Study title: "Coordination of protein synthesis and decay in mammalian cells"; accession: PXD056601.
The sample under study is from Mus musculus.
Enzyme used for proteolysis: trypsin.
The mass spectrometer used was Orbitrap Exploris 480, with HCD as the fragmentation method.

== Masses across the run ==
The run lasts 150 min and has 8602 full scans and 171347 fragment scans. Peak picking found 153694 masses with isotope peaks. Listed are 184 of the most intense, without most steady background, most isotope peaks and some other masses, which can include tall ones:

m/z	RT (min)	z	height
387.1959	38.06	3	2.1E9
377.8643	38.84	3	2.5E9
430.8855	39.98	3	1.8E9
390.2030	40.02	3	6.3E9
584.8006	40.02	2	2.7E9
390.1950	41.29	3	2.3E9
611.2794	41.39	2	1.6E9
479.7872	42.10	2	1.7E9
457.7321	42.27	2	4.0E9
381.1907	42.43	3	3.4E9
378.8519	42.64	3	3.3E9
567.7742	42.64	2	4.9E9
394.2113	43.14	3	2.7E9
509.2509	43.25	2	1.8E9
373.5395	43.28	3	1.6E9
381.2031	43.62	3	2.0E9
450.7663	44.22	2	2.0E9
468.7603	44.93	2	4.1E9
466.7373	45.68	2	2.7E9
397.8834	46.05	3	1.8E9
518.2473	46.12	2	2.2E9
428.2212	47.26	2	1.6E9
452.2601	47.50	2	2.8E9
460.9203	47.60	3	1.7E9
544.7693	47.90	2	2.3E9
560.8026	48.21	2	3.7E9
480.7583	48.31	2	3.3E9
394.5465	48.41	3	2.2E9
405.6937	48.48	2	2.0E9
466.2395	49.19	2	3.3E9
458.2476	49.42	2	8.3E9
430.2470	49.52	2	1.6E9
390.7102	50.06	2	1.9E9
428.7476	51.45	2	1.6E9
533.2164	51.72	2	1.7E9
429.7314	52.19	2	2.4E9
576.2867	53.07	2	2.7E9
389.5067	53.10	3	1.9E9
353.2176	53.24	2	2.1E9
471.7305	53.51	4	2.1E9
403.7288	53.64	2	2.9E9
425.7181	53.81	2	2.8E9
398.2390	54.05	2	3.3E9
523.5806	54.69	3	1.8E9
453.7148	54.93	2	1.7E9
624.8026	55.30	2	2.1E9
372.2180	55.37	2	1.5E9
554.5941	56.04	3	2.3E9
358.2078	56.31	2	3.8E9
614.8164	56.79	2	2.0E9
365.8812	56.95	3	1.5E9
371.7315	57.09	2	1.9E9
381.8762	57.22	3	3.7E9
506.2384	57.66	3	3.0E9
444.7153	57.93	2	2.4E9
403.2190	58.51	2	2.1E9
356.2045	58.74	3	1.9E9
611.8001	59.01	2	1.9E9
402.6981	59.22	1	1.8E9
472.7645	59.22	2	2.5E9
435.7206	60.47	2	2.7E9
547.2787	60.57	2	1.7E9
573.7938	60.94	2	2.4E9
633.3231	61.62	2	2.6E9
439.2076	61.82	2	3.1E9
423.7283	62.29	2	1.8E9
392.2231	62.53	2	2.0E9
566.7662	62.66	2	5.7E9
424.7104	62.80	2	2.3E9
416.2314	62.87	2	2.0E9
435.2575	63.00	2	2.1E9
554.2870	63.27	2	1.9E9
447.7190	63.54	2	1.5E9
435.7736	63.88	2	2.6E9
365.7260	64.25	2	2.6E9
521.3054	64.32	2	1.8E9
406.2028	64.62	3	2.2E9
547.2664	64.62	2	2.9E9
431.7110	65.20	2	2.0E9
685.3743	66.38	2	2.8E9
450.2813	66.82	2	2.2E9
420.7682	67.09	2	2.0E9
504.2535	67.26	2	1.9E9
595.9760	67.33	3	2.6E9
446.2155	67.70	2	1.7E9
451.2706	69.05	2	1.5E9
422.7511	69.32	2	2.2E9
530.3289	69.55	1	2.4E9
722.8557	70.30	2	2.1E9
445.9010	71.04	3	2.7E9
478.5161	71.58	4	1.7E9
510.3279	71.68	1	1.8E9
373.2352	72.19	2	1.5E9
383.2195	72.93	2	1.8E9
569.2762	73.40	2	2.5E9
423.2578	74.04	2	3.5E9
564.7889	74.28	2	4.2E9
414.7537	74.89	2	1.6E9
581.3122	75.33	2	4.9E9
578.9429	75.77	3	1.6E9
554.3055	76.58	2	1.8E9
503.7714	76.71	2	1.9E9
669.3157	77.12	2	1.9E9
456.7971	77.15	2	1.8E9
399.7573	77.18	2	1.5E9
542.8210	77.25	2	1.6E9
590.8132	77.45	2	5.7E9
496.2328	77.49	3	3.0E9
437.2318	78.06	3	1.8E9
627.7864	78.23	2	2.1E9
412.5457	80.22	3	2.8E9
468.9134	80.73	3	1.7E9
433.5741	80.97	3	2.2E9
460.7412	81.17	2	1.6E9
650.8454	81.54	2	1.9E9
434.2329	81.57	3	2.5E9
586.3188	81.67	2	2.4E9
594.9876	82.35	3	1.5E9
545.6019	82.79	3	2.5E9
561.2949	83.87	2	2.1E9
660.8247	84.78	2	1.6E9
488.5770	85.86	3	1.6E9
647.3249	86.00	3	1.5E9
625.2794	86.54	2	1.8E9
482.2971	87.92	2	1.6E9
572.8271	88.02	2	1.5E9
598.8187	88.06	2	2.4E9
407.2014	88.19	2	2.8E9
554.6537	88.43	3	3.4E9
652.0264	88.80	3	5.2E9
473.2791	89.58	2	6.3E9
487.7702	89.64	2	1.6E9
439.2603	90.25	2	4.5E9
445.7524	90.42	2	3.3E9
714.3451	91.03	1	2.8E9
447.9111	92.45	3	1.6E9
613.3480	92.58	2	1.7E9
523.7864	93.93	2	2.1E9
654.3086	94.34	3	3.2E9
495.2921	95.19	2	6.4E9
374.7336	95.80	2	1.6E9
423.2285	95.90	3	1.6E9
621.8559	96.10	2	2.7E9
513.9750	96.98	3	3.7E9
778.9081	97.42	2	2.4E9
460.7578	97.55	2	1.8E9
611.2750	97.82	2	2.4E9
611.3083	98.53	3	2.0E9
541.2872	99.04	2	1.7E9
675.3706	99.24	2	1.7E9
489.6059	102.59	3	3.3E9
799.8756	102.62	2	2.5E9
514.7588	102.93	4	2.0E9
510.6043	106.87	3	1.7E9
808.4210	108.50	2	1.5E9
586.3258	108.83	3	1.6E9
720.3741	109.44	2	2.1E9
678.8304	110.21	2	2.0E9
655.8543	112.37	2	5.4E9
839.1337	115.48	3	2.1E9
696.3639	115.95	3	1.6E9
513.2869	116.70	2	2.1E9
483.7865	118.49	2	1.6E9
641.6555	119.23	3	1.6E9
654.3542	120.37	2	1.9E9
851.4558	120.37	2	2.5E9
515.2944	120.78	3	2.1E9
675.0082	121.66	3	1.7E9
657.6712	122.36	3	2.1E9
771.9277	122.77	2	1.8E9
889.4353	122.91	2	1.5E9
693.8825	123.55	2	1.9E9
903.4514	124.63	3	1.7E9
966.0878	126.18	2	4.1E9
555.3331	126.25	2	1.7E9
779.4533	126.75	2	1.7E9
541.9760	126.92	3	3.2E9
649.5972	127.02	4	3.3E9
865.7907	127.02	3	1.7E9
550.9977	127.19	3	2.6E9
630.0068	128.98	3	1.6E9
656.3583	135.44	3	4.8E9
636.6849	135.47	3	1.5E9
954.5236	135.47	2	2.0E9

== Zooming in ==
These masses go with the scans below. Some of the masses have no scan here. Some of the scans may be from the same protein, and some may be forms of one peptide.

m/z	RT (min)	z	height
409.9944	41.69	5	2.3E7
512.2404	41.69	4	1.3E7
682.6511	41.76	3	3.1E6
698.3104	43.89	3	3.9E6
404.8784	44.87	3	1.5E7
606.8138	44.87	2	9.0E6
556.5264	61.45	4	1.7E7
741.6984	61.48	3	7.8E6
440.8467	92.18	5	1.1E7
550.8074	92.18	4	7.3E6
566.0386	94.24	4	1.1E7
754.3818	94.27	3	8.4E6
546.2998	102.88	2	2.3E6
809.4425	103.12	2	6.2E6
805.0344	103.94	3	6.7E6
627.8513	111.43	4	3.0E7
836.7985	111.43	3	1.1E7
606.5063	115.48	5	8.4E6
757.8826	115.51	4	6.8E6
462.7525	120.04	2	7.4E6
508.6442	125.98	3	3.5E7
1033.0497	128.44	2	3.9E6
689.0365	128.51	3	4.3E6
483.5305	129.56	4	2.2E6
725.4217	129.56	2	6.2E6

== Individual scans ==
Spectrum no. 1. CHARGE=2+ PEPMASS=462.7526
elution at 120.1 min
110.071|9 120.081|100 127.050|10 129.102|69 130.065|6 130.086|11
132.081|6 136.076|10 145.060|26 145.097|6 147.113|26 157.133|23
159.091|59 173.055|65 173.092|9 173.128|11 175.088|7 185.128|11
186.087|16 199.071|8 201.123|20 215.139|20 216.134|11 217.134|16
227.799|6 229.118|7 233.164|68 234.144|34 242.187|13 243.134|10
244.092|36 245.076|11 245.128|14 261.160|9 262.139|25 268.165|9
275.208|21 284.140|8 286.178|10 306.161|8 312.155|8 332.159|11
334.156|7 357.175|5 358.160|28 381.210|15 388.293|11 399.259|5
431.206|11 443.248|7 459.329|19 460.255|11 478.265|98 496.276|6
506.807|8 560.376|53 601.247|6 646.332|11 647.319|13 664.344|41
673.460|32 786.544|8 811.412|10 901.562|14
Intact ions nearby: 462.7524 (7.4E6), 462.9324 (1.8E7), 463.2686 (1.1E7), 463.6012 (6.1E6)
Explained peaks: 120.081 [F immonium], 129.102 [y1-18], 130.086 [y1-17], 147.113 [y1], 159.091 [W immonium], 216.134 [y2-18], 217.134 [internal PF-28], 233.164 [a2], 234.144 [y2], 245.128 [internal PF], 261.160 [b2], 284.140 [internal WP], 306.161 [internal FW-28], 332.159 [internal PFS], 334.156 [internal FW], 381.210 [y3], 431.206 [internal FWP], 460.255 [y4-18], 478.265 [y4], 646.332 [y5-18], 647.319 [y5-17], 664.344 [y5], 811.412 [y6]
Matches:
1. LFWPFSK - almost certain
Further peaks fit a co-eluting peptide: DGAIEDIITALKK (3+), giving 173.055 [b2], 244.092 [b3], 275.208 [y2], 357.175 [b4], 388.293 [y3], 459.329 [y4], 560.376 [y5], 601.247 [b6], 673.460 [y6], 786.544 [y7]

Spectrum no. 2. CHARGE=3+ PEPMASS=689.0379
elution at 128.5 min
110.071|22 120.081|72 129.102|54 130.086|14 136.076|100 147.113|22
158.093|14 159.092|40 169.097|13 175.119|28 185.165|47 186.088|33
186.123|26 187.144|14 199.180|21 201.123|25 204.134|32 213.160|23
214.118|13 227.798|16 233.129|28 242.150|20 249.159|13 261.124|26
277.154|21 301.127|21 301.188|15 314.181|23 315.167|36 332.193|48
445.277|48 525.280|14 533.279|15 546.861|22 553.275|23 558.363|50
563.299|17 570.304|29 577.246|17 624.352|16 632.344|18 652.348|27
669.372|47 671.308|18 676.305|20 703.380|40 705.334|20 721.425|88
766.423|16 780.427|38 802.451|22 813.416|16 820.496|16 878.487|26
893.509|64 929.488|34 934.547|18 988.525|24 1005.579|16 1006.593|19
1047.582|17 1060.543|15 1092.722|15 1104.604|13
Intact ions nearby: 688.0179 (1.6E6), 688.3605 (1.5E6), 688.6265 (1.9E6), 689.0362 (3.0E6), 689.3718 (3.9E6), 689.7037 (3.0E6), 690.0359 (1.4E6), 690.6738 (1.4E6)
Explained peaks: 129.102 [a2], 130.086 [y1-17], 136.076 [Y immonium], 147.113 [y1], 158.093 [internal AN-28], 159.092 [W immonium], 186.088 [internal AN], 186.123 [y2-18], 204.134 [y2], 214.118 [internal NV], 233.129 [internal PY-28], 242.150 [internal IQ], 249.159 [internal YL-28], 261.124 [internal PY], 277.154 [internal YL], 301.127 [internal WN], 314.181 [y3-18], 315.167 [y3-17], 332.193 [y3], 445.277 [y4], 553.275 [b5-17], 558.363 [y5], 570.304 [b5], 577.246 [internal PYMAN], 652.348 [b6-17], 669.372 [b6], 721.425 [y6], 766.423 [b7], 820.496 [y7], 929.488 [b8], 1005.579 [y9]
Matches:
1. VGIWNVPYMANVYLIQGK - almost certain

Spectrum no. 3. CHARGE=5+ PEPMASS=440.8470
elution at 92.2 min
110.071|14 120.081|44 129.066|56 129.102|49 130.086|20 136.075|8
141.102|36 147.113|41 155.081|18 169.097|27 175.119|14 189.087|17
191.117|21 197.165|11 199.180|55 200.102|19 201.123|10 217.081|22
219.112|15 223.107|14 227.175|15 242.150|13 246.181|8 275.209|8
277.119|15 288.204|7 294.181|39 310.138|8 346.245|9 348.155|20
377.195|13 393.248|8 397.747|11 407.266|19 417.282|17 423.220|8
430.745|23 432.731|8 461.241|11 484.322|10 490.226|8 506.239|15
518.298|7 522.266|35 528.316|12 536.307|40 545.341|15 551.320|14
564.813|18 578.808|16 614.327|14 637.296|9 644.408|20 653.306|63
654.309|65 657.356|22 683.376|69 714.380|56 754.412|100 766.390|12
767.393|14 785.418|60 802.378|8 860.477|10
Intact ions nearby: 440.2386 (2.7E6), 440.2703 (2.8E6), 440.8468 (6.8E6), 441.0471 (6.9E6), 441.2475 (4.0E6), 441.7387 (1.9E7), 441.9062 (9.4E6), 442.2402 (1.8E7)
Explained peaks: 110.071 [H immonium], 129.102 [y1-18], 130.086 [y1-17], 147.113 [y1], 242.150 [b2], 275.209 [y2], 346.245 [y3], 417.282 [y4], 430.745 [y8^2+], 522.266 [b9^2+], 528.316 [y5-17], 545.341 [y5], 578.808 [b10^2+], 614.327 [b11^2+], 644.408 [y6], 714.380 [b13^2+], 860.477 [y8]
Matches:
1. IQDLEHHLGLALSEVQAAKK - almost certain
Further peaks fit a co-eluting peptide: GAAFEIFK (2+), giving 129.066 [b2], 200.102 [b3], 294.181 [y2], 407.266 [y3], 536.307 [y4], 683.376 [y5], 754.412 [y6]

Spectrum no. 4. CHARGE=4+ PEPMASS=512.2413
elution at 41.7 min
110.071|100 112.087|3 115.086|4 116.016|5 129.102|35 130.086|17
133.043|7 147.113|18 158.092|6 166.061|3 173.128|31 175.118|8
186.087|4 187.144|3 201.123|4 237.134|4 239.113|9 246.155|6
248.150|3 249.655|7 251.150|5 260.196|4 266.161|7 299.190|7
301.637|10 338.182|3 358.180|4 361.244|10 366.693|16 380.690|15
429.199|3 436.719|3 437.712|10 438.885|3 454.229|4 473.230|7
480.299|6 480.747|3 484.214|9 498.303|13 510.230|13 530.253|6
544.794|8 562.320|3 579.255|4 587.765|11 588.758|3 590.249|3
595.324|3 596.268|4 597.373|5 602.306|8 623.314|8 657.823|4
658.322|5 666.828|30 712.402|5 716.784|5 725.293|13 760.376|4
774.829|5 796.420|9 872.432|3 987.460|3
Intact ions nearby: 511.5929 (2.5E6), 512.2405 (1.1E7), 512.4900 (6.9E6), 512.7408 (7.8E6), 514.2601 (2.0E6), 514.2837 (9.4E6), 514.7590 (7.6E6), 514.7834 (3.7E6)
Explained peaks: 110.071 [H immonium], 129.102 [y1-18], 130.086 [y1-17], 133.043 [C(cam) immonium], 147.113 [y1], 158.092 [internal NA-28], 186.087 [internal NA], 237.134 [internal VH], 239.113 [internal HT], 248.150 [b2-18], 249.655 [y4^2+], 251.150 [internal LH], 260.196 [y2], 266.161 [b2], 299.190 [y5^2+], 338.182 [internal VHT], 361.244 [y3], 380.690 [b6^2+], 429.199 [b7-17^2+], 436.719 [y7^2+], 437.712 [b7^2+], 473.230 [b8^2+], 498.303 [y4], 510.230 [b4], 530.253 [b9^2+], 579.255 [b10-17^2+], 587.765 [b10^2+], 597.373 [y5], 623.314 [b5], 712.402 [y6], 716.784 [b12-17^2+], 725.293 [b12^2+], 760.376 [b6], 774.829 [b13^2+], 872.432 [y7], 987.460 [y8]
Matches:
1. HKEDLHNANDC[+57.0215]DVHTLK - almost certain

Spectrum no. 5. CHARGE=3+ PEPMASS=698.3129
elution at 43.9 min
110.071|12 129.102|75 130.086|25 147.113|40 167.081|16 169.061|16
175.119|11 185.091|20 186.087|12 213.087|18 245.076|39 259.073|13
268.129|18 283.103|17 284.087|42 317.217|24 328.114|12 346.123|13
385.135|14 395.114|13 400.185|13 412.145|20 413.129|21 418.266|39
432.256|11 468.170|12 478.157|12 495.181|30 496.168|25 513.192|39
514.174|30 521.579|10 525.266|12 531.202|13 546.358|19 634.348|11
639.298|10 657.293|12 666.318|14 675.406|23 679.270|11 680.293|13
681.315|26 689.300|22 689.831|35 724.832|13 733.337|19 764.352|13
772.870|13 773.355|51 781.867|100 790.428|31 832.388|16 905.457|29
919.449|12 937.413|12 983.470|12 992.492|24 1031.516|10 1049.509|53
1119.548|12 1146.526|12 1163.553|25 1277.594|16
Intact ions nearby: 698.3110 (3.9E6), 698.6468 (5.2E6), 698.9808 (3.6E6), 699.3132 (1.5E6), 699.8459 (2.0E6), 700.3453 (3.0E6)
Explained peaks: 129.102 [y1-18], 130.086 [y1-17], 147.113 [y1], 167.081 [internal PS-18], 169.061 [b2-17], 185.091 [internal PS], 186.087 [b2], 245.076 [internal DE], 283.103 [b3-18], 284.087 [b3-17], 317.217 [y3], 328.114 [internal DET-18], 346.123 [internal DET], 400.185 [internal PSTN], 412.145 [b4-18], 413.129 [b4-17], 418.266 [y4], 513.192 [b5-18], 514.174 [b5-17], 525.266 [y10^2+], 531.202 [b5], 546.358 [y5], 639.298 [y12^2+], 675.406 [y6], 681.315 [y13-17^2+], 689.831 [y13^2+], 724.832 [y14-17^2+], 733.337 [y14^2+], 772.870 [y15-18^2+], 773.355 [y15-17^2+], 781.867 [y15^2+], 790.428 [y7], 832.388 [y16^2+], 905.457 [y8], 992.492 [y9], 1049.509 [y10], 1146.526 [y11-17], 1163.553 [y11], 1277.594 [y12]
Matches:
1. QGDETPSTNNGSDDEKTGLK - almost certain

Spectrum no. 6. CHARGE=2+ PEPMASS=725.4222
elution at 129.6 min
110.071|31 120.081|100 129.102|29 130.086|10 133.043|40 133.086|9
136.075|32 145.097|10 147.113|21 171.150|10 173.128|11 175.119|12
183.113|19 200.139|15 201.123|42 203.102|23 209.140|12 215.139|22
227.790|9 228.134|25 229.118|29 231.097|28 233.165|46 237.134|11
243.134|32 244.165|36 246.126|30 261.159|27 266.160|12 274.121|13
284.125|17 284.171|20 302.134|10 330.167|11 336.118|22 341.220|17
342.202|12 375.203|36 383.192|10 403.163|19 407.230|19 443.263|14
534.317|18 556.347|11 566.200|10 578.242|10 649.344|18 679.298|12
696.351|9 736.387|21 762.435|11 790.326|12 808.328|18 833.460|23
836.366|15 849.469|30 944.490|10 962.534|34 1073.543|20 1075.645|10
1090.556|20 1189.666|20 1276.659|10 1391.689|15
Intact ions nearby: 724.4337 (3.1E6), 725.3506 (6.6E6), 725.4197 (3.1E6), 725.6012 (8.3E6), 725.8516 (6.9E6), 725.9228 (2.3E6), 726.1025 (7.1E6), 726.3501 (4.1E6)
Explained peaks: 120.081 [F immonium], 129.102 [y1-18], 130.086 [y1-17], 136.075 [Y immonium], 147.113 [y1], 233.165 [a2], 244.165 [y2], 261.159 [b2], 330.167 [internal TLD], 341.220 [internal LNL], 375.203 [b3], 407.230 [y3], 736.387 [y6], 849.469 [y7], 1075.645 [y9]
Matches:
1. FLNLLLTLDYPK - almost certain
Further peaks fit a co-eluting peptide: TEYGDLEVC[+57.0215]IEVVDSVQEAIDHIHK (4+), giving 231.097 [b2], 284.171 [y2], 534.317 [y4], 649.344 [y5], 833.460 [y7], 1090.556 [y9], 1276.659 [y11], 1391.689 [y12]

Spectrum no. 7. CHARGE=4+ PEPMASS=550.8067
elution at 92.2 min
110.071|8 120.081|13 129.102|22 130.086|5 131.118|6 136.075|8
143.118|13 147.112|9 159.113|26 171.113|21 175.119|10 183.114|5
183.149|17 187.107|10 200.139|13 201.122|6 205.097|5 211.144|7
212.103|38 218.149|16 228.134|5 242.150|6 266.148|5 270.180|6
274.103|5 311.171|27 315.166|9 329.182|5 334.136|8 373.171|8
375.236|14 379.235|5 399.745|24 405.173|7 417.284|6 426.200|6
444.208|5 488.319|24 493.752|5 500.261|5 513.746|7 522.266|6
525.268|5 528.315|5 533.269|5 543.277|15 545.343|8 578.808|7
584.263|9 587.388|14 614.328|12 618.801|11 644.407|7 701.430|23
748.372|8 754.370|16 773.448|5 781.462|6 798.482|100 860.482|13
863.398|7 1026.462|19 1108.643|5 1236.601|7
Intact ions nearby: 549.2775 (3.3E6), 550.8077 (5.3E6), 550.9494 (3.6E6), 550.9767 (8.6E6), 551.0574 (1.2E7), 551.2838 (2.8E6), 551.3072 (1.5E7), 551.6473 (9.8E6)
The same neutral mass as scan 3, at another charge and at about the same time. The peaks in common include that scan's b9^2+, b10^2+, b11^2+, y1, y4, y5, y6 and y8.
Explained peaks: 110.071 [H immonium], 129.102 [y1-18], 130.086 [y1-17], 147.112 [y1], 242.150 [b2], 329.182 [a3], 417.284 [y4], 493.752 [b8^2+], 513.746 [b9-17^2+], 522.266 [b9^2+], 528.315 [y5-17], 545.343 [y5], 578.808 [b10^2+], 614.328 [b11^2+], 644.407 [y6], 773.448 [y7], 860.482 [y8]
Matches:
1. IQDLEHHLGLALSEVQAAKK - highly likely
Further peaks fit a co-eluting peptide: VAVSADPNVPNVIVTR (3+), giving 171.113 [b2], 175.119 [y1], 270.180 [b3], 375.236 [y3], 488.319 [y4], 543.277 [b6], 587.388 [y5], 701.430 [y6], 754.370 [b8], 798.482 [y7], 1108.643 [y10]

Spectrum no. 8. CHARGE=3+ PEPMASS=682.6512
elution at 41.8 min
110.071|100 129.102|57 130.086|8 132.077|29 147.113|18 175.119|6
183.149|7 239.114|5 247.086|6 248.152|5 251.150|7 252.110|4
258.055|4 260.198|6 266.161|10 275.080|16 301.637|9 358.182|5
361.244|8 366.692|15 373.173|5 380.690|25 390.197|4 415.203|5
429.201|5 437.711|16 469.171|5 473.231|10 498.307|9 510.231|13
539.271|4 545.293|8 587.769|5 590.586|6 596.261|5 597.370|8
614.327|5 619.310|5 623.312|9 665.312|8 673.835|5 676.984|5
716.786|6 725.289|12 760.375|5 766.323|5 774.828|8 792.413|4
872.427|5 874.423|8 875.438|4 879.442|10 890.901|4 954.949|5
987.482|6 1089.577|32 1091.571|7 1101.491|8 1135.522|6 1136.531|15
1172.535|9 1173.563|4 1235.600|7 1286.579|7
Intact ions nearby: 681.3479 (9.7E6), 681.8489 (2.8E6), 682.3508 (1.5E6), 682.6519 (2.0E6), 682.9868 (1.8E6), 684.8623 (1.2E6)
Same neutral mass as scan 4, at another charge and at about the same time. Shared peaks include scan 4's b12^2+, b13^2+, y1, y2, y3, y4, y5 and y7.
Explained peaks: 110.071 [H immonium], 129.102 [y1-18], 130.086 [y1-17], 147.113 [y1], 239.114 [internal HT], 248.152 [b2-18], 251.150 [internal LH], 252.110 [internal HN], 260.198 [y2], 266.161 [b2], 361.244 [y3], 373.173 [internal KED], 380.690 [b6^2+], 429.201 [b7-17^2+], 437.711 [b7^2+], 473.231 [b8^2+], 498.307 [y4], 510.231 [b4], 587.769 [b10^2+], 597.370 [y5], 623.312 [b5], 676.984 [precursor-17^3+], 716.786 [b12-17^2+], 725.289 [b12^2+], 760.375 [b6], 766.323 [b13-17^2+], 774.828 [b13^2+], 872.427 [y7], 874.423 [b7], 890.901 [y15^2+], 954.949 [y16^2+], 1101.491 [y9], 1172.535 [y10], 1286.579 [y11]
Matches:
1. HKEDLHNANDC[+57.0215]DVHTLK - almost certain

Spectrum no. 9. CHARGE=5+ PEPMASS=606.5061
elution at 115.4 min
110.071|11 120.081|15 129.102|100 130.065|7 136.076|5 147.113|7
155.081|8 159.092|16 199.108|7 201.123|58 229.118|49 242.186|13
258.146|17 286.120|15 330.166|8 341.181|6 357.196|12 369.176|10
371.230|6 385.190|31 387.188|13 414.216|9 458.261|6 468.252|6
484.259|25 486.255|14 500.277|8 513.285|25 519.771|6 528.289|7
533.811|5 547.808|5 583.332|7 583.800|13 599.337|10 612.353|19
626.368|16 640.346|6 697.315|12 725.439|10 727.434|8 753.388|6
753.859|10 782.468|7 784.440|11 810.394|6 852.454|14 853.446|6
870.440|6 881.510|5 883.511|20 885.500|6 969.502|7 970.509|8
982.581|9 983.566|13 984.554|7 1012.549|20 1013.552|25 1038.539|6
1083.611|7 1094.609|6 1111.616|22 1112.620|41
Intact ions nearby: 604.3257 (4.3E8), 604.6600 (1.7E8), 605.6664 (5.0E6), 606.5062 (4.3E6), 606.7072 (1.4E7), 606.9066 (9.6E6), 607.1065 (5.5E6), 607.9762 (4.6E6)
Explained peaks: 110.071 [H immonium], 129.102 [y1-18], 147.113 [y1], 159.092 [W immonium], 258.146 [y2-18], 341.181 [b4], 697.315 [y12^2+], 753.388 [b14-17^2+], 753.859 [y13^2+], 810.394 [y14^2+]
Matches:
1. SGVPEALRGEVWQLLAGC[+57.0215]HNNDHLVEK - about even

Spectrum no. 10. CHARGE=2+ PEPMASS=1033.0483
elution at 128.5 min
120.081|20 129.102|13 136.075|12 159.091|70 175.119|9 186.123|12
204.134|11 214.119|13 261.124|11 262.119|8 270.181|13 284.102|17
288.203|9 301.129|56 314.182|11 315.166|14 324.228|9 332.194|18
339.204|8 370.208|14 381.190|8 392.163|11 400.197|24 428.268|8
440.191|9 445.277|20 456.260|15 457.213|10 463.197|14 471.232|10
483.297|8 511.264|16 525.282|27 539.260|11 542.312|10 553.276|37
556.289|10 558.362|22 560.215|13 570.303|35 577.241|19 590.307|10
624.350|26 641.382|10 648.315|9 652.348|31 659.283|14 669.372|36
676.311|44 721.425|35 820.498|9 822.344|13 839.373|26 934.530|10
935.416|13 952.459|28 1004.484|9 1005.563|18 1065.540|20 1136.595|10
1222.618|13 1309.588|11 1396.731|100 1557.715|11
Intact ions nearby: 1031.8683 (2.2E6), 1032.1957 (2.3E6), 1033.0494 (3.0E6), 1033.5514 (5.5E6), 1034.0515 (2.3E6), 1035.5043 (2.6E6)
Same neutral mass as scan 2, in a different charge state and at about the same time. Recurring here: scan 2's b6, y2, y3, y4, y5, y6, y7 and y9.
Explained peaks: 129.102 [a2], 136.075 [Y immonium], 159.091 [W immonium], 186.123 [y2-18], 204.134 [y2], 214.119 [internal NV], 261.124 [internal PY], 270.181 [b3], 301.129 [internal WN], 314.182 [y3-18], 315.166 [y3-17], 332.194 [y3], 392.163 [internal PYM], 400.197 [internal WNV], 428.268 [a4], 445.277 [y4], 456.260 [b4], 463.197 [internal PYMA], 471.232 [internal GIWN], 542.312 [a5], 553.276 [b5-17], 558.362 [y5], 570.303 [b5], 577.241 [internal PYMAN], 652.348 [b6-17], 669.372 [b6], 676.311 [internal PYMANV], 721.425 [y6], 820.498 [y7], 934.530 [y8], 1005.563 [y9], 1396.731 [y12]
Matches:
1. VGIWNVPYMANVYLIQGK - almost certain

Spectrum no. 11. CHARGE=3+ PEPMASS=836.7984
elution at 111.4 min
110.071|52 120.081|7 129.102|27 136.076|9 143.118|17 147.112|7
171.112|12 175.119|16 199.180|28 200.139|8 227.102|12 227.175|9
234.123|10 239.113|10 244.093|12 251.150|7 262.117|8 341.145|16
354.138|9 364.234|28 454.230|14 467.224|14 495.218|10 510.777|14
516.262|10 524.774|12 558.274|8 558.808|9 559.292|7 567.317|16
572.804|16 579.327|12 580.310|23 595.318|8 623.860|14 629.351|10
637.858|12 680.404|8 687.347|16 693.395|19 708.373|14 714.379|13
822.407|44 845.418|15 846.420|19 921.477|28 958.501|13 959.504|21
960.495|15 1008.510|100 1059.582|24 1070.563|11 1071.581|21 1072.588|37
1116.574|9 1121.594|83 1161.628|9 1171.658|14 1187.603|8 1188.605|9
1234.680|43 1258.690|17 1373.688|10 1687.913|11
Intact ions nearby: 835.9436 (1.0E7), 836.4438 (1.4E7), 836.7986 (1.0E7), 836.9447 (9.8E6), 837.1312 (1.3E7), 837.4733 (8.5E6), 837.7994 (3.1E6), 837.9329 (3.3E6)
Explained peaks: 110.071 [H immonium], 136.076 [Y immonium], 175.119 [y1], 199.180 [a2], 227.102 [internal PE], 227.175 [b2], 239.113 [internal HT], 244.093 [internal EN], 251.150 [internal IH], 341.145 [internal PEN], 354.138 [internal HTD], 364.234 [b3], 454.230 [internal PENI], 467.224 [internal IHTD], 567.317 [internal PENIL], 572.804 [b10-17^2+], 579.327 [y4], 580.310 [b5], 629.351 [b11-17^2+], 637.858 [b11^2+], 693.395 [b6], 708.373 [y5], 822.407 [y6], 921.477 [y7], 1008.510 [y8], 1121.594 [y9], 1161.628 [b10], 1234.680 [y10], 1687.913 [y14]
Matches:
1. IIHTDIKPENILLSVNEQYIR - almost certain

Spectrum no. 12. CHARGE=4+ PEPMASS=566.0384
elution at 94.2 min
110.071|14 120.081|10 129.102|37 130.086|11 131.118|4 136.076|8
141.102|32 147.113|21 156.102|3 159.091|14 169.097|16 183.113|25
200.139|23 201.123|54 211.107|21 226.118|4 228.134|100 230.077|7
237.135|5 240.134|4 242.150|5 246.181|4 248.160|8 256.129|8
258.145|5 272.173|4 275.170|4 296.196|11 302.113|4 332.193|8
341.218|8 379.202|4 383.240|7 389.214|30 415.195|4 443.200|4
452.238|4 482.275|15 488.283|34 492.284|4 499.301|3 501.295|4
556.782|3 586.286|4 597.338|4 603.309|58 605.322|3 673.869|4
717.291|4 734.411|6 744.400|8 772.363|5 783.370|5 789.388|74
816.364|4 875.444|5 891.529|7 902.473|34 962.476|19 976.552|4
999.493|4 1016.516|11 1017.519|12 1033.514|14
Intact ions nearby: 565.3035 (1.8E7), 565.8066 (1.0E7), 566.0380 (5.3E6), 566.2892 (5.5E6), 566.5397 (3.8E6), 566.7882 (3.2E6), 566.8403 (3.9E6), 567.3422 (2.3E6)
Explained peaks: 129.102 [y1-18], 130.086 [y1-17], 147.113 [y1], 201.123 [a2], 211.107 [b2-18], 248.160 [y2], 379.202 [y3], 492.284 [y4], 673.869 [y12^2+], 734.411 [y6], 902.473 [y16^2+], 976.552 [y8]
Matches:
1. DLDNAEEKADALNKELLMTK - highly likely
Further peaks fit a co-eluting peptide: LNIWDVGGQK (2+), giving 228.134 [b2], 275.170 [y2], 332.193 [y3], 341.218 [b3], 389.214 [y4], 488.283 [y5], 603.309 [y6], 789.388 [y7], 1016.516 [y9]

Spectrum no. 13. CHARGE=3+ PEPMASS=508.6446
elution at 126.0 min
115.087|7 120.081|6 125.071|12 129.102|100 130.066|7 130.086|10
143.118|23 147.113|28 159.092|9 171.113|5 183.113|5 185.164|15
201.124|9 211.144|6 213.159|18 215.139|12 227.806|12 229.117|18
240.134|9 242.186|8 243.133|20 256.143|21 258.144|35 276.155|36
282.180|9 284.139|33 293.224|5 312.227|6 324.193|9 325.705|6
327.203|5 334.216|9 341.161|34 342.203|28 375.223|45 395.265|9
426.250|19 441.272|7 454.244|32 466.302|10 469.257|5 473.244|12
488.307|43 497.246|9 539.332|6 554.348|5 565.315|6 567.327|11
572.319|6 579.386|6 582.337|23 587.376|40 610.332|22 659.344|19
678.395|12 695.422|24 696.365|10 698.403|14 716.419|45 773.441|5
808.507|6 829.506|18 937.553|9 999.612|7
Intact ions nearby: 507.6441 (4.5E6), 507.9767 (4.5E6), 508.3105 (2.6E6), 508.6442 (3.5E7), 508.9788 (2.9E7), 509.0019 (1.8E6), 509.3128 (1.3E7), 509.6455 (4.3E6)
Explained peaks: 129.102 [y1-18], 130.066 [y2-17^2+], 130.086 [y1-17], 147.113 [y1], 159.092 [W immonium], 242.186 [b2], 258.144 [y2-18], 276.155 [y2], 312.227 [internal VLV], 324.193 [internal LEV-18], 341.161 [internal PWG], 342.203 [internal LEV], 375.223 [y3], 441.272 [internal EVLV], 454.244 [internal PWGL], 469.257 [internal KPWG], 488.307 [y4], 554.348 [a5], 565.315 [b5-17], 567.327 [internal PWGLL], 582.337 [b5], 587.376 [y5], 678.395 [b6-17], 695.422 [b6], 698.403 [y6-18], 716.419 [y6], 808.507 [b7], 829.506 [y7], 937.553 [b8], 999.612 [y9]
Matches:
1. LKPWGLLEVLVEK - almost certain

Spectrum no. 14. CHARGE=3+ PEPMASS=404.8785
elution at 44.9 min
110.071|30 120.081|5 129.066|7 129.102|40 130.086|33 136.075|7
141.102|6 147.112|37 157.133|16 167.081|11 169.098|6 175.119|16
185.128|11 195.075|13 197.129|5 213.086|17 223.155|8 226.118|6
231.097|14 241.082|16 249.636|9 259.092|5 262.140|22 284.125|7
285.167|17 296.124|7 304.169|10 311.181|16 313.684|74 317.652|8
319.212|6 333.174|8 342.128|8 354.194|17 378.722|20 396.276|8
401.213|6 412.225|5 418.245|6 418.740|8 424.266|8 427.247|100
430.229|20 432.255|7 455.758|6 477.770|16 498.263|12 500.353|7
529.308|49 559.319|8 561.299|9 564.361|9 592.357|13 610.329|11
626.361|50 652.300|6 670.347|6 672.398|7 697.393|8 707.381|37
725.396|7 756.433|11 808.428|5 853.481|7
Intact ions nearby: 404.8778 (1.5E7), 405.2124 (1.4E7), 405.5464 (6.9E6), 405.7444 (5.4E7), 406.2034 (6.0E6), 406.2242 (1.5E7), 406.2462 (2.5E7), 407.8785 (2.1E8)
Explained peaks: 129.102 [y1-18], 130.086 [y1-17], 147.112 [y1], 231.097 [a2], 241.082 [b2-18], 259.092 [b2], 262.140 [y2], 284.125 [internal PAD], 285.167 [y8^3+], 311.181 [internal PGR], 333.174 [y3], 342.128 [b3-18], 378.722 [y7^2+], 412.225 [y4-18], 418.245 [y8-18^2+], 418.740 [y8-17^2+], 424.266 [internal PGRI], 427.247 [y8^2+], 430.229 [y4], 477.770 [y9^2+], 592.357 [internal PGRIPA], 652.300 [b6-18], 756.433 [y7], 853.481 [y8]
Matches:
1. EETPGRIPADK - almost certain

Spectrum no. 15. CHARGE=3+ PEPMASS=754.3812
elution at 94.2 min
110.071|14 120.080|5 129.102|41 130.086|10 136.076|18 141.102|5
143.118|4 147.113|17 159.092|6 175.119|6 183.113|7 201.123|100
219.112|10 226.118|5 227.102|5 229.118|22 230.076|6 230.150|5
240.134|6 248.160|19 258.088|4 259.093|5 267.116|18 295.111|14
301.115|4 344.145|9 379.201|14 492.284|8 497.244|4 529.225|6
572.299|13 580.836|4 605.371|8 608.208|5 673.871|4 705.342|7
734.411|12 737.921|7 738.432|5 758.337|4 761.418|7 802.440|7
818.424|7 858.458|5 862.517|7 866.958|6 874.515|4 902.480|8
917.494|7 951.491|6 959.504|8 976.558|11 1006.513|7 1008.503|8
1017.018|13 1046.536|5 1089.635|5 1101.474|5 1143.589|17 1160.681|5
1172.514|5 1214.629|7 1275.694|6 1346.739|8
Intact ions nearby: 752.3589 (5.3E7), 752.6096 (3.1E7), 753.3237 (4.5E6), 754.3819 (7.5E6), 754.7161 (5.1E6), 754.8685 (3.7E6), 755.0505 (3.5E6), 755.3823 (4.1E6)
The same neutral mass as scan 12, at another charge and at about the same time. The peaks in common include that scan's y1, y2, y3, y4, y6, y8, y12^2+ and y16^2+.
Explained peaks: 129.102 [y1-18], 130.086 [y1-17], 147.113 [y1], 201.123 [a2], 229.118 [b2], 230.076 [internal DN], 230.150 [y2-18], 248.160 [y2], 259.093 [internal EE], 301.115 [internal DNA], 344.145 [b3], 379.201 [y3], 492.284 [y4], 529.225 [b5], 580.836 [y10^2+], 605.371 [y5], 673.871 [y12^2+], 734.411 [y6], 737.921 [y13^2+], 802.440 [y14^2+], 858.458 [y15-17^2+], 862.517 [y7], 866.958 [y15^2+], 902.480 [y16^2+], 959.504 [y17^2+], 976.558 [y8], 1008.503 [y18-17^2+], 1017.018 [y18^2+], 1089.635 [y9], 1101.474 [b10], 1160.681 [y10], 1172.514 [b11], 1275.694 [y11], 1346.739 [y12]
Matches:
1. DLDNAEEKADALNKELLMTK - almost certain

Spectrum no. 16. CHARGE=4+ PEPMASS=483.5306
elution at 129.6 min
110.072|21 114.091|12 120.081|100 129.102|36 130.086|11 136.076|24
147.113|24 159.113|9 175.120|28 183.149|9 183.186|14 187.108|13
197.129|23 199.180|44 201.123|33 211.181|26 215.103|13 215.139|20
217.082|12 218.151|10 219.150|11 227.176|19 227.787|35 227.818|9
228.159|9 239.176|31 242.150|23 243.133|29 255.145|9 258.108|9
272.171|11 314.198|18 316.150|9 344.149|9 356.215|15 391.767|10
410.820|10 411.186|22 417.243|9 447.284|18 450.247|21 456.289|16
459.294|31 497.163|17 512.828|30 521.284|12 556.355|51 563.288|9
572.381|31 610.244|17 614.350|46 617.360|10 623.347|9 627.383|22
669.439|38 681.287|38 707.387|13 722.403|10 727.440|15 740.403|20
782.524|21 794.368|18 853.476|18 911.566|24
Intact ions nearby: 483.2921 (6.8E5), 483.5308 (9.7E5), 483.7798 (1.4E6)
Explained peaks: 110.072 [H immonium], 175.120 [y1], 217.082 [a2], 255.145 [y2-17], 272.171 [y2], 356.215 [internal IIE], 391.767 [y7^2+], 447.284 [y8-18^2+], 456.289 [y8^2+], 497.163 [b4], 512.828 [y9^2+], 556.355 [y5], 610.244 [b5], 669.439 [y6], 681.287 [b6], 782.524 [y7], 794.368 [b7], 911.566 [y8]
Matches:
1. DEDHIALIIELLGKVPR - almost certain

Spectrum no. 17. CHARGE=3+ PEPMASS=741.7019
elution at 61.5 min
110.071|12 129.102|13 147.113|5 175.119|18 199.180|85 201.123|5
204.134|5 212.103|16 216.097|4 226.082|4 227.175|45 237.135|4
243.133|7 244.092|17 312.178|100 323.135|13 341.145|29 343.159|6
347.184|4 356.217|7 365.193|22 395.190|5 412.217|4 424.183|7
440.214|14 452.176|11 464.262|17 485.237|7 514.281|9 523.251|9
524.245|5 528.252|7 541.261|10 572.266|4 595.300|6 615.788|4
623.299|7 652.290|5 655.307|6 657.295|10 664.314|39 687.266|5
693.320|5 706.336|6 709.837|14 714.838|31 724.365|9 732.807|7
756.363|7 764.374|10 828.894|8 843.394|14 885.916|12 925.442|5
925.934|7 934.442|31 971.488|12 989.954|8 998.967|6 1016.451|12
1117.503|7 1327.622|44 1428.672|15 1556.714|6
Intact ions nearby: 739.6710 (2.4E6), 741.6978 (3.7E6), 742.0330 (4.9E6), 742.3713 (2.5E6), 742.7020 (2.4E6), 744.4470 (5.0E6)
Explained peaks: 110.071 [H immonium], 175.119 [y1], 199.180 [a2], 201.123 [internal VT], 212.103 [internal PN], 216.097 [internal NE-28], 226.082 [internal NE-18], 227.175 [b2], 243.133 [internal IE], 244.092 [internal NE], 312.178 [y2], 323.135 [internal EPN-18], 341.145 [internal EPN], 343.159 [internal NEV], 356.217 [b3], 440.214 [internal PNEV], 485.237 [internal PSGDK], 528.252 [y4], 541.261 [internal PNEVT], 572.266 [internal PSGDKS], 615.788 [y11^2+], 623.299 [y17^3+], 655.307 [y12-18^2+], 657.295 [y5], 664.314 [y12^2+], 714.838 [y13^2+], 756.363 [y6], 764.374 [y14^2+], 828.894 [y15^2+], 843.394 [y7], 885.916 [y16^2+], 925.442 [y17-18^2+], 925.934 [y17-17^2+], 934.442 [y17^2+], 971.488 [y8], 989.954 [y18-18^2+], 998.967 [y18^2+], 1327.622 [y12], 1428.672 [y13]
Matches:
1. IIEPNEVTPSGDKSVETDHR - almost certain

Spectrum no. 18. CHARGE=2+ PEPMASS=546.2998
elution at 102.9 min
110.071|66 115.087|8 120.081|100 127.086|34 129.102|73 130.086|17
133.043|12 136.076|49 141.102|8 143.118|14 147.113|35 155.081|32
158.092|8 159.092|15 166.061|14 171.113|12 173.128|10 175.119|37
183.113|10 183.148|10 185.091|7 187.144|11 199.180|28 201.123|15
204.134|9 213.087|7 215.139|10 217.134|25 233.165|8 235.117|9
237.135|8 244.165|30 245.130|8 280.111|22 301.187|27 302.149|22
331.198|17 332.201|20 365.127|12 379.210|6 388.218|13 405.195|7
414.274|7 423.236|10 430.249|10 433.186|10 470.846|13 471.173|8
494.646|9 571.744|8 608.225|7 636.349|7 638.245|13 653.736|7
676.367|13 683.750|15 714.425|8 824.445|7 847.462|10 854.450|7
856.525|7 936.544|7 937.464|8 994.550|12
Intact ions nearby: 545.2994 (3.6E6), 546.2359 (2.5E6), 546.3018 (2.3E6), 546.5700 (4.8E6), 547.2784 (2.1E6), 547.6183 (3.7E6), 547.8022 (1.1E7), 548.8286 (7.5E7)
Explained peaks: 120.081 [F immonium], 129.102 [y1-18], 130.086 [y1-17], 133.043 [a1], 147.113 [y1], 204.134 [y2], 280.111 [a2], 301.187 [y3], 365.127 [b3], 388.218 [y4]
Matches:
1. C[+57.0215]FGLLLSPGK - almost certain

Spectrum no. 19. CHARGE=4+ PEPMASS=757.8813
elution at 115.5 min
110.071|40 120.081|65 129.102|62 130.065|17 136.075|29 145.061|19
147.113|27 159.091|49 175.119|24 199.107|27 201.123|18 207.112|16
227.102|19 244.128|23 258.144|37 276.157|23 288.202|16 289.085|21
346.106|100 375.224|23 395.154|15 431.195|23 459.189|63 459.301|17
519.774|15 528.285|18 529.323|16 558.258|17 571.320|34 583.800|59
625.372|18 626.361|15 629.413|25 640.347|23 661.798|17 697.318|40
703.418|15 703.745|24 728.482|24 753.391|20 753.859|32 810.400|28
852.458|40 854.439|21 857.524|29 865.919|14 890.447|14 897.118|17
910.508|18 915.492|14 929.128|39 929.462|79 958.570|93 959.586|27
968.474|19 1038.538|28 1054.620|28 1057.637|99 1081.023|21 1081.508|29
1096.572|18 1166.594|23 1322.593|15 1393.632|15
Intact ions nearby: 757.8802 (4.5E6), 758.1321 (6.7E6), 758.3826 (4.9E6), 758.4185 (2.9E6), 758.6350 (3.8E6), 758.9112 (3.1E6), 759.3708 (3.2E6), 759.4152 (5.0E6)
Explained peaks: 110.071 [H immonium], 129.102 [y1-18], 145.061 [b2], 147.113 [y1], 159.091 [W immonium], 244.128 [b3], 258.144 [y2-18], 276.157 [y2], 375.224 [y3], 625.372 [y5], 661.798 [y11^2+], 697.318 [y12^2+], 753.391 [precursor-18^4+], 753.859 [y13^2+], 810.400 [y14^2+], 854.439 [y7], 865.919 [y15-17^2+], 929.128 [y24^3+], 929.462 [y24^3+ iso1], 968.474 [y8], 1081.508 [y18^2+], 1322.593 [y11], 1393.632 [y12]
Matches:
1. SGVPEALRGEVWQLLAGC[+57.0215]HNNDHLVEK - almost certain

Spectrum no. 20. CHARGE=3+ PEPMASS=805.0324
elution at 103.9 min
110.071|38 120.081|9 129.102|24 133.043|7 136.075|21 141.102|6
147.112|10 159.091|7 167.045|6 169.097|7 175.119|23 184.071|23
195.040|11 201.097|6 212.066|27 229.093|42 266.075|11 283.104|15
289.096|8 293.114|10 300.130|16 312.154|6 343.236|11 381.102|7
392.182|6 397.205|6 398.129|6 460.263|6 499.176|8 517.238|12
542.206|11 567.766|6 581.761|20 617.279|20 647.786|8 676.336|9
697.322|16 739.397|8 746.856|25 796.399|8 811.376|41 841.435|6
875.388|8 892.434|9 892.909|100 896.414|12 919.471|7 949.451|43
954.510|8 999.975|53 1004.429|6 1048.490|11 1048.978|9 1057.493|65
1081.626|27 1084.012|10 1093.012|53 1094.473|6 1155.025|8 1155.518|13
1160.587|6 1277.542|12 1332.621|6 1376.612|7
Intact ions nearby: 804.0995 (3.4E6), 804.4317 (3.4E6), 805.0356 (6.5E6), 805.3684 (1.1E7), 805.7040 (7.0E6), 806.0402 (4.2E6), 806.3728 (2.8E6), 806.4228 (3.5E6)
Explained peaks: 133.043 [C(cam) immonium], 136.075 [Y immonium], 175.119 [y1], 201.097 [a2], 212.066 [b2-17], 229.093 [b2], 283.104 [b3-17], 293.114 [internal YE], 300.130 [b3], 392.182 [internal YEV], 398.129 [b4-17], 460.263 [y3], 499.176 [b5-17], 647.786 [y10^2+], 676.336 [y5], 697.322 [y11^2+], 746.856 [y12^2+], 811.376 [y13^2+], 875.388 [y7-17], 892.909 [y14^2+], 949.451 [y15^2+], 999.975 [y16^2+], 1004.429 [y8-17], 1048.490 [y17-18^2+], 1048.978 [y17-17^2+], 1057.493 [y17^2+], 1093.012 [y18^2+], 1277.542 [y10-17], 1376.612 [y11-17]
Matches:
1. NNADTLYEVVC[+57.0215]LESESERER - almost certain
Further peaks fit a co-eluting peptide: KDNDFIYHEAVPALDTLQPVK (3+), giving 147.112 [y1], 343.236 [y3], 896.414 [b7], 1081.626 [y10], 1332.621 [b11]

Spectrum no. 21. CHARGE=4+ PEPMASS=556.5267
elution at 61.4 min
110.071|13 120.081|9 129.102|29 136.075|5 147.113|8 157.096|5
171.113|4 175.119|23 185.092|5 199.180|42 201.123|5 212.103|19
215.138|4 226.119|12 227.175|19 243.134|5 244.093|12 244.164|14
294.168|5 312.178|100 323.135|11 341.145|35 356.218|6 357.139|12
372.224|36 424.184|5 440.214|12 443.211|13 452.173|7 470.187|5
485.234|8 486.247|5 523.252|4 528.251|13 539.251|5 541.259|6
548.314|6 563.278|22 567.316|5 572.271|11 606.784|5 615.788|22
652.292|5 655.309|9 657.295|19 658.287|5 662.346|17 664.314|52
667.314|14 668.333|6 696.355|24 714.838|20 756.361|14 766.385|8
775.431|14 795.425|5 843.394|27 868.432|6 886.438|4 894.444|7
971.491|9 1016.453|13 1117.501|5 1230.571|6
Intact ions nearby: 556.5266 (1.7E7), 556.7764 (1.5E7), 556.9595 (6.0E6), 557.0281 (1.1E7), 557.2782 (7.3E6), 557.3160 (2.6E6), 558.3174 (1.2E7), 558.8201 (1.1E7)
The same neutral mass as scan 17, at another charge and at about the same time. Shared peaks include that scan's y4, y5, y6, y7, y8, y11^2+, y12^2+ and y13^2+.
Explained peaks: 110.071 [H immonium], 157.096 [internal PS-28], 175.119 [y1], 185.092 [internal PS], 199.180 [a2], 201.123 [internal VT], 212.103 [internal PN], 215.138 [internal IE-28], 227.175 [b2], 243.134 [internal IE], 244.093 [internal NE], 294.168 [y2-18], 312.178 [y2], 323.135 [internal EPN-18], 341.145 [internal EPN], 356.218 [b3], 357.139 [internal PSGD], 440.214 [internal PNEV], 443.211 [y12^3+], 470.187 [internal EPNE], 485.234 [internal PSGDK], 486.247 [y8^2+], 528.251 [y4], 541.259 [internal PNEVT], 567.316 [b5], 572.271 [y10^2+], 606.784 [y11-18^2+], 615.788 [y11^2+], 655.309 [y12-18^2+], 657.295 [y5], 664.314 [y12^2+], 696.355 [b6], 714.838 [y13^2+], 756.361 [y6], 795.425 [b7], 843.394 [y7], 971.491 [y8], 1230.571 [y11]
Matches:
1. IIEPNEVTPSGDKSVETDHR - almost certain
Further peaks fit a co-eluting peptide: AATHSAQVQLVSEATR (3+), giving 563.278 [y5], 662.346 [y6], 667.314 [b7], 766.385 [b8], 775.431 [y7], 894.444 [b9]

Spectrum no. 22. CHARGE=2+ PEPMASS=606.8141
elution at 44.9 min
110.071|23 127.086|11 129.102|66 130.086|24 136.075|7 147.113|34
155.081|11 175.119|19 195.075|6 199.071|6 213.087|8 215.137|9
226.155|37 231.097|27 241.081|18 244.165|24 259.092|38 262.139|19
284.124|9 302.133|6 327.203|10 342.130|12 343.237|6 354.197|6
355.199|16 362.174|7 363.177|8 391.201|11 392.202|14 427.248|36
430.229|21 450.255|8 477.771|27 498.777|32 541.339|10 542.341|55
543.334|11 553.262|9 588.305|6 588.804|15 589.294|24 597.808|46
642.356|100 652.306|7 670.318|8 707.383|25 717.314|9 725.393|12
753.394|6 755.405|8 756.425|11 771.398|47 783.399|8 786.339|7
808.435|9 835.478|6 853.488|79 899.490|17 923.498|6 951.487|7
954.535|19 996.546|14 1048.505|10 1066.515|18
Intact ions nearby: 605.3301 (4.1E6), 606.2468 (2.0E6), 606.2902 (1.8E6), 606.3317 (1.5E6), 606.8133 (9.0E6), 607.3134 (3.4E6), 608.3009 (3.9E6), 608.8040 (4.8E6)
Same neutral mass as scan 14, at another charge and at about the same time. The peaks in common include that scan's b2, y1, y2, y4, y8, y8^2+ and y9^2+.
Explained peaks: 129.102 [y1-18], 130.086 [y1-17], 147.113 [y1], 231.097 [a2], 241.081 [b2-18], 259.092 [b2], 262.139 [y2], 284.124 [internal PAD], 342.130 [b3-18], 392.202 [b7^2+], 427.248 [y8^2+], 430.229 [y4], 477.771 [y9^2+], 597.808 [precursor-18^2+], 652.306 [b6-18], 670.318 [b6], 755.405 [a7], 783.399 [b7], 835.478 [y8-18], 853.488 [y8], 923.498 [a9], 951.487 [b9], 954.535 [y9], 1048.505 [b10-18], 1066.515 [b10]
Matches:
1. EETPGRIPADK - almost certain

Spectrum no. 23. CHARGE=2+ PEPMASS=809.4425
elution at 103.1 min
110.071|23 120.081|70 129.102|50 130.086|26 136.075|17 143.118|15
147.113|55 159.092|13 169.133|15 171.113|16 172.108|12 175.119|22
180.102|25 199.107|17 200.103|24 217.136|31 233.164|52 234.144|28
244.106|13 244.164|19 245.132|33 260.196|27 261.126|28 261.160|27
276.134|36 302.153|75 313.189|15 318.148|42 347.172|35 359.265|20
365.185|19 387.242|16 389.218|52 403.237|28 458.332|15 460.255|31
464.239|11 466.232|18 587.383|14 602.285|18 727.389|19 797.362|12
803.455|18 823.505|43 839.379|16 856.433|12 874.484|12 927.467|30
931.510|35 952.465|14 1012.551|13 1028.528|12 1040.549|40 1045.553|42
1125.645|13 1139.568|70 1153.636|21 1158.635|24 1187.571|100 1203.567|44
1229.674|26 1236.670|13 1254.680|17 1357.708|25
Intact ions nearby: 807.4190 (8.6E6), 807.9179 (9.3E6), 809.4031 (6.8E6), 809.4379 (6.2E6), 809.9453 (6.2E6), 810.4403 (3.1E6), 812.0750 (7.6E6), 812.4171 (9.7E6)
Explained peaks: 120.081 [F immonium], 129.102 [y1-18], 130.086 [y1-17], 147.113 [y1], 233.164 [a2], 260.196 [y2], 261.160 [b2], 313.189 [internal QAL], 347.172 [internal FQA], 359.265 [y3], 389.218 [b3], 458.332 [y4], 460.255 [b4], 587.383 [y5], 803.455 [y7], 874.484 [y8], 931.510 [y9], 1028.528 [y10-17], 1045.553 [y10], 1158.635 [y11], 1229.674 [y12]
Matches:
1. IFQALNGATDEVVLK - almost certain

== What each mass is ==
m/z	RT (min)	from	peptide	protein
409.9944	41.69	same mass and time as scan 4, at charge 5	HKEDLHNANDC[+57.0215]DVHTLK	Srpk1
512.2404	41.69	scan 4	HKEDLHNANDC[+57.0215]DVHTLK	Srpk1
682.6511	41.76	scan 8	HKEDLHNANDC[+57.0215]DVHTLK	Srpk1
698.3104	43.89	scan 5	QGDETPSTNNGSDDEKTGLK	Rabgap1
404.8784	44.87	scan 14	EETPGRIPADK	Plod2
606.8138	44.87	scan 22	EETPGRIPADK	Plod2
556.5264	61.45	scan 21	IIEPNEVTPSGDKSVETDHR	Xpnpep1
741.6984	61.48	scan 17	IIEPNEVTPSGDKSVETDHR	Xpnpep1
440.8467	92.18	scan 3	IQDLEHHLGLALSEVQAAKK	Rabgap1
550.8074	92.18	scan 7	IQDLEHHLGLALSEVQAAKK	Rabgap1
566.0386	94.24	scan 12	DLDNAEEKADALNKELLMTK	Rabgap1
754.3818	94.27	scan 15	DLDNAEEKADALNKELLMTK	Rabgap1
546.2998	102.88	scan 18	C[+57.0215]FGLLLSPGK	Rabgap1
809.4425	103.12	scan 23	IFQALNGATDEVVLK	Plod2
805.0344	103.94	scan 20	NNADTLYEVVC[+57.0215]LESESERER	Rabgap1
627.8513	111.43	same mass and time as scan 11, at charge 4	IIHTDIKPENILLSVNEQYIR	Srpk1
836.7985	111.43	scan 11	IIHTDIKPENILLSVNEQYIR	Srpk1
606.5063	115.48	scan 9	SGVPEALRGEVWQLLAGC[+57.0215]HNNDHLVEK (uncertain)	Rabgap1, if the peptide is right
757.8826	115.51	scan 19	SGVPEALRGEVWQLLAGC[+57.0215]HNNDHLVEK	Rabgap1
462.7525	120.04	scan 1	LFWPFSK	Rabgap1
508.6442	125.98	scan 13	LKPWGLLEVLVEK	Srpk1
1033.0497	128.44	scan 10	VGIWNVPYMANVYLIQGK	Plod2
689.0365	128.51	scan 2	VGIWNVPYMANVYLIQGK	Plod2
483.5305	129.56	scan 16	DEDHIALIIELLGKVPR	Srpk1
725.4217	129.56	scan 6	FLNLLLTLDYPK	Plod2

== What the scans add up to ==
- Scans 1, 3, 5, 7, 12, 15, 18, 19 and 20: 7 peptides of Rab GTPase-activating protein 1 (Rabgap1, A2AWA9). These scans cover residues 31-50, 341-350, 434-440, 461-480, 560-586, 868-887 and 1023-1042 of its 1064 residues. Scan 9 may belong here too.
- Scans 2, 6, 10, 14, 22 and 23: 4 peptides of Procollagen-lysine,2-oxoglutarate 5-dioxygenase 2 (Plod2, Q9R0B9). These scans cover residues 28-38, 218-232, 314-325 and 453-470 of its 737 residues.
- Scans 4, 8, 11, 13 and 16: 4 peptides of SRSF protein kinase 1 (Srpk1, O70551). These scans cover residues 209-229, 376-392, 555-571 and 596-608 of its 648 residues.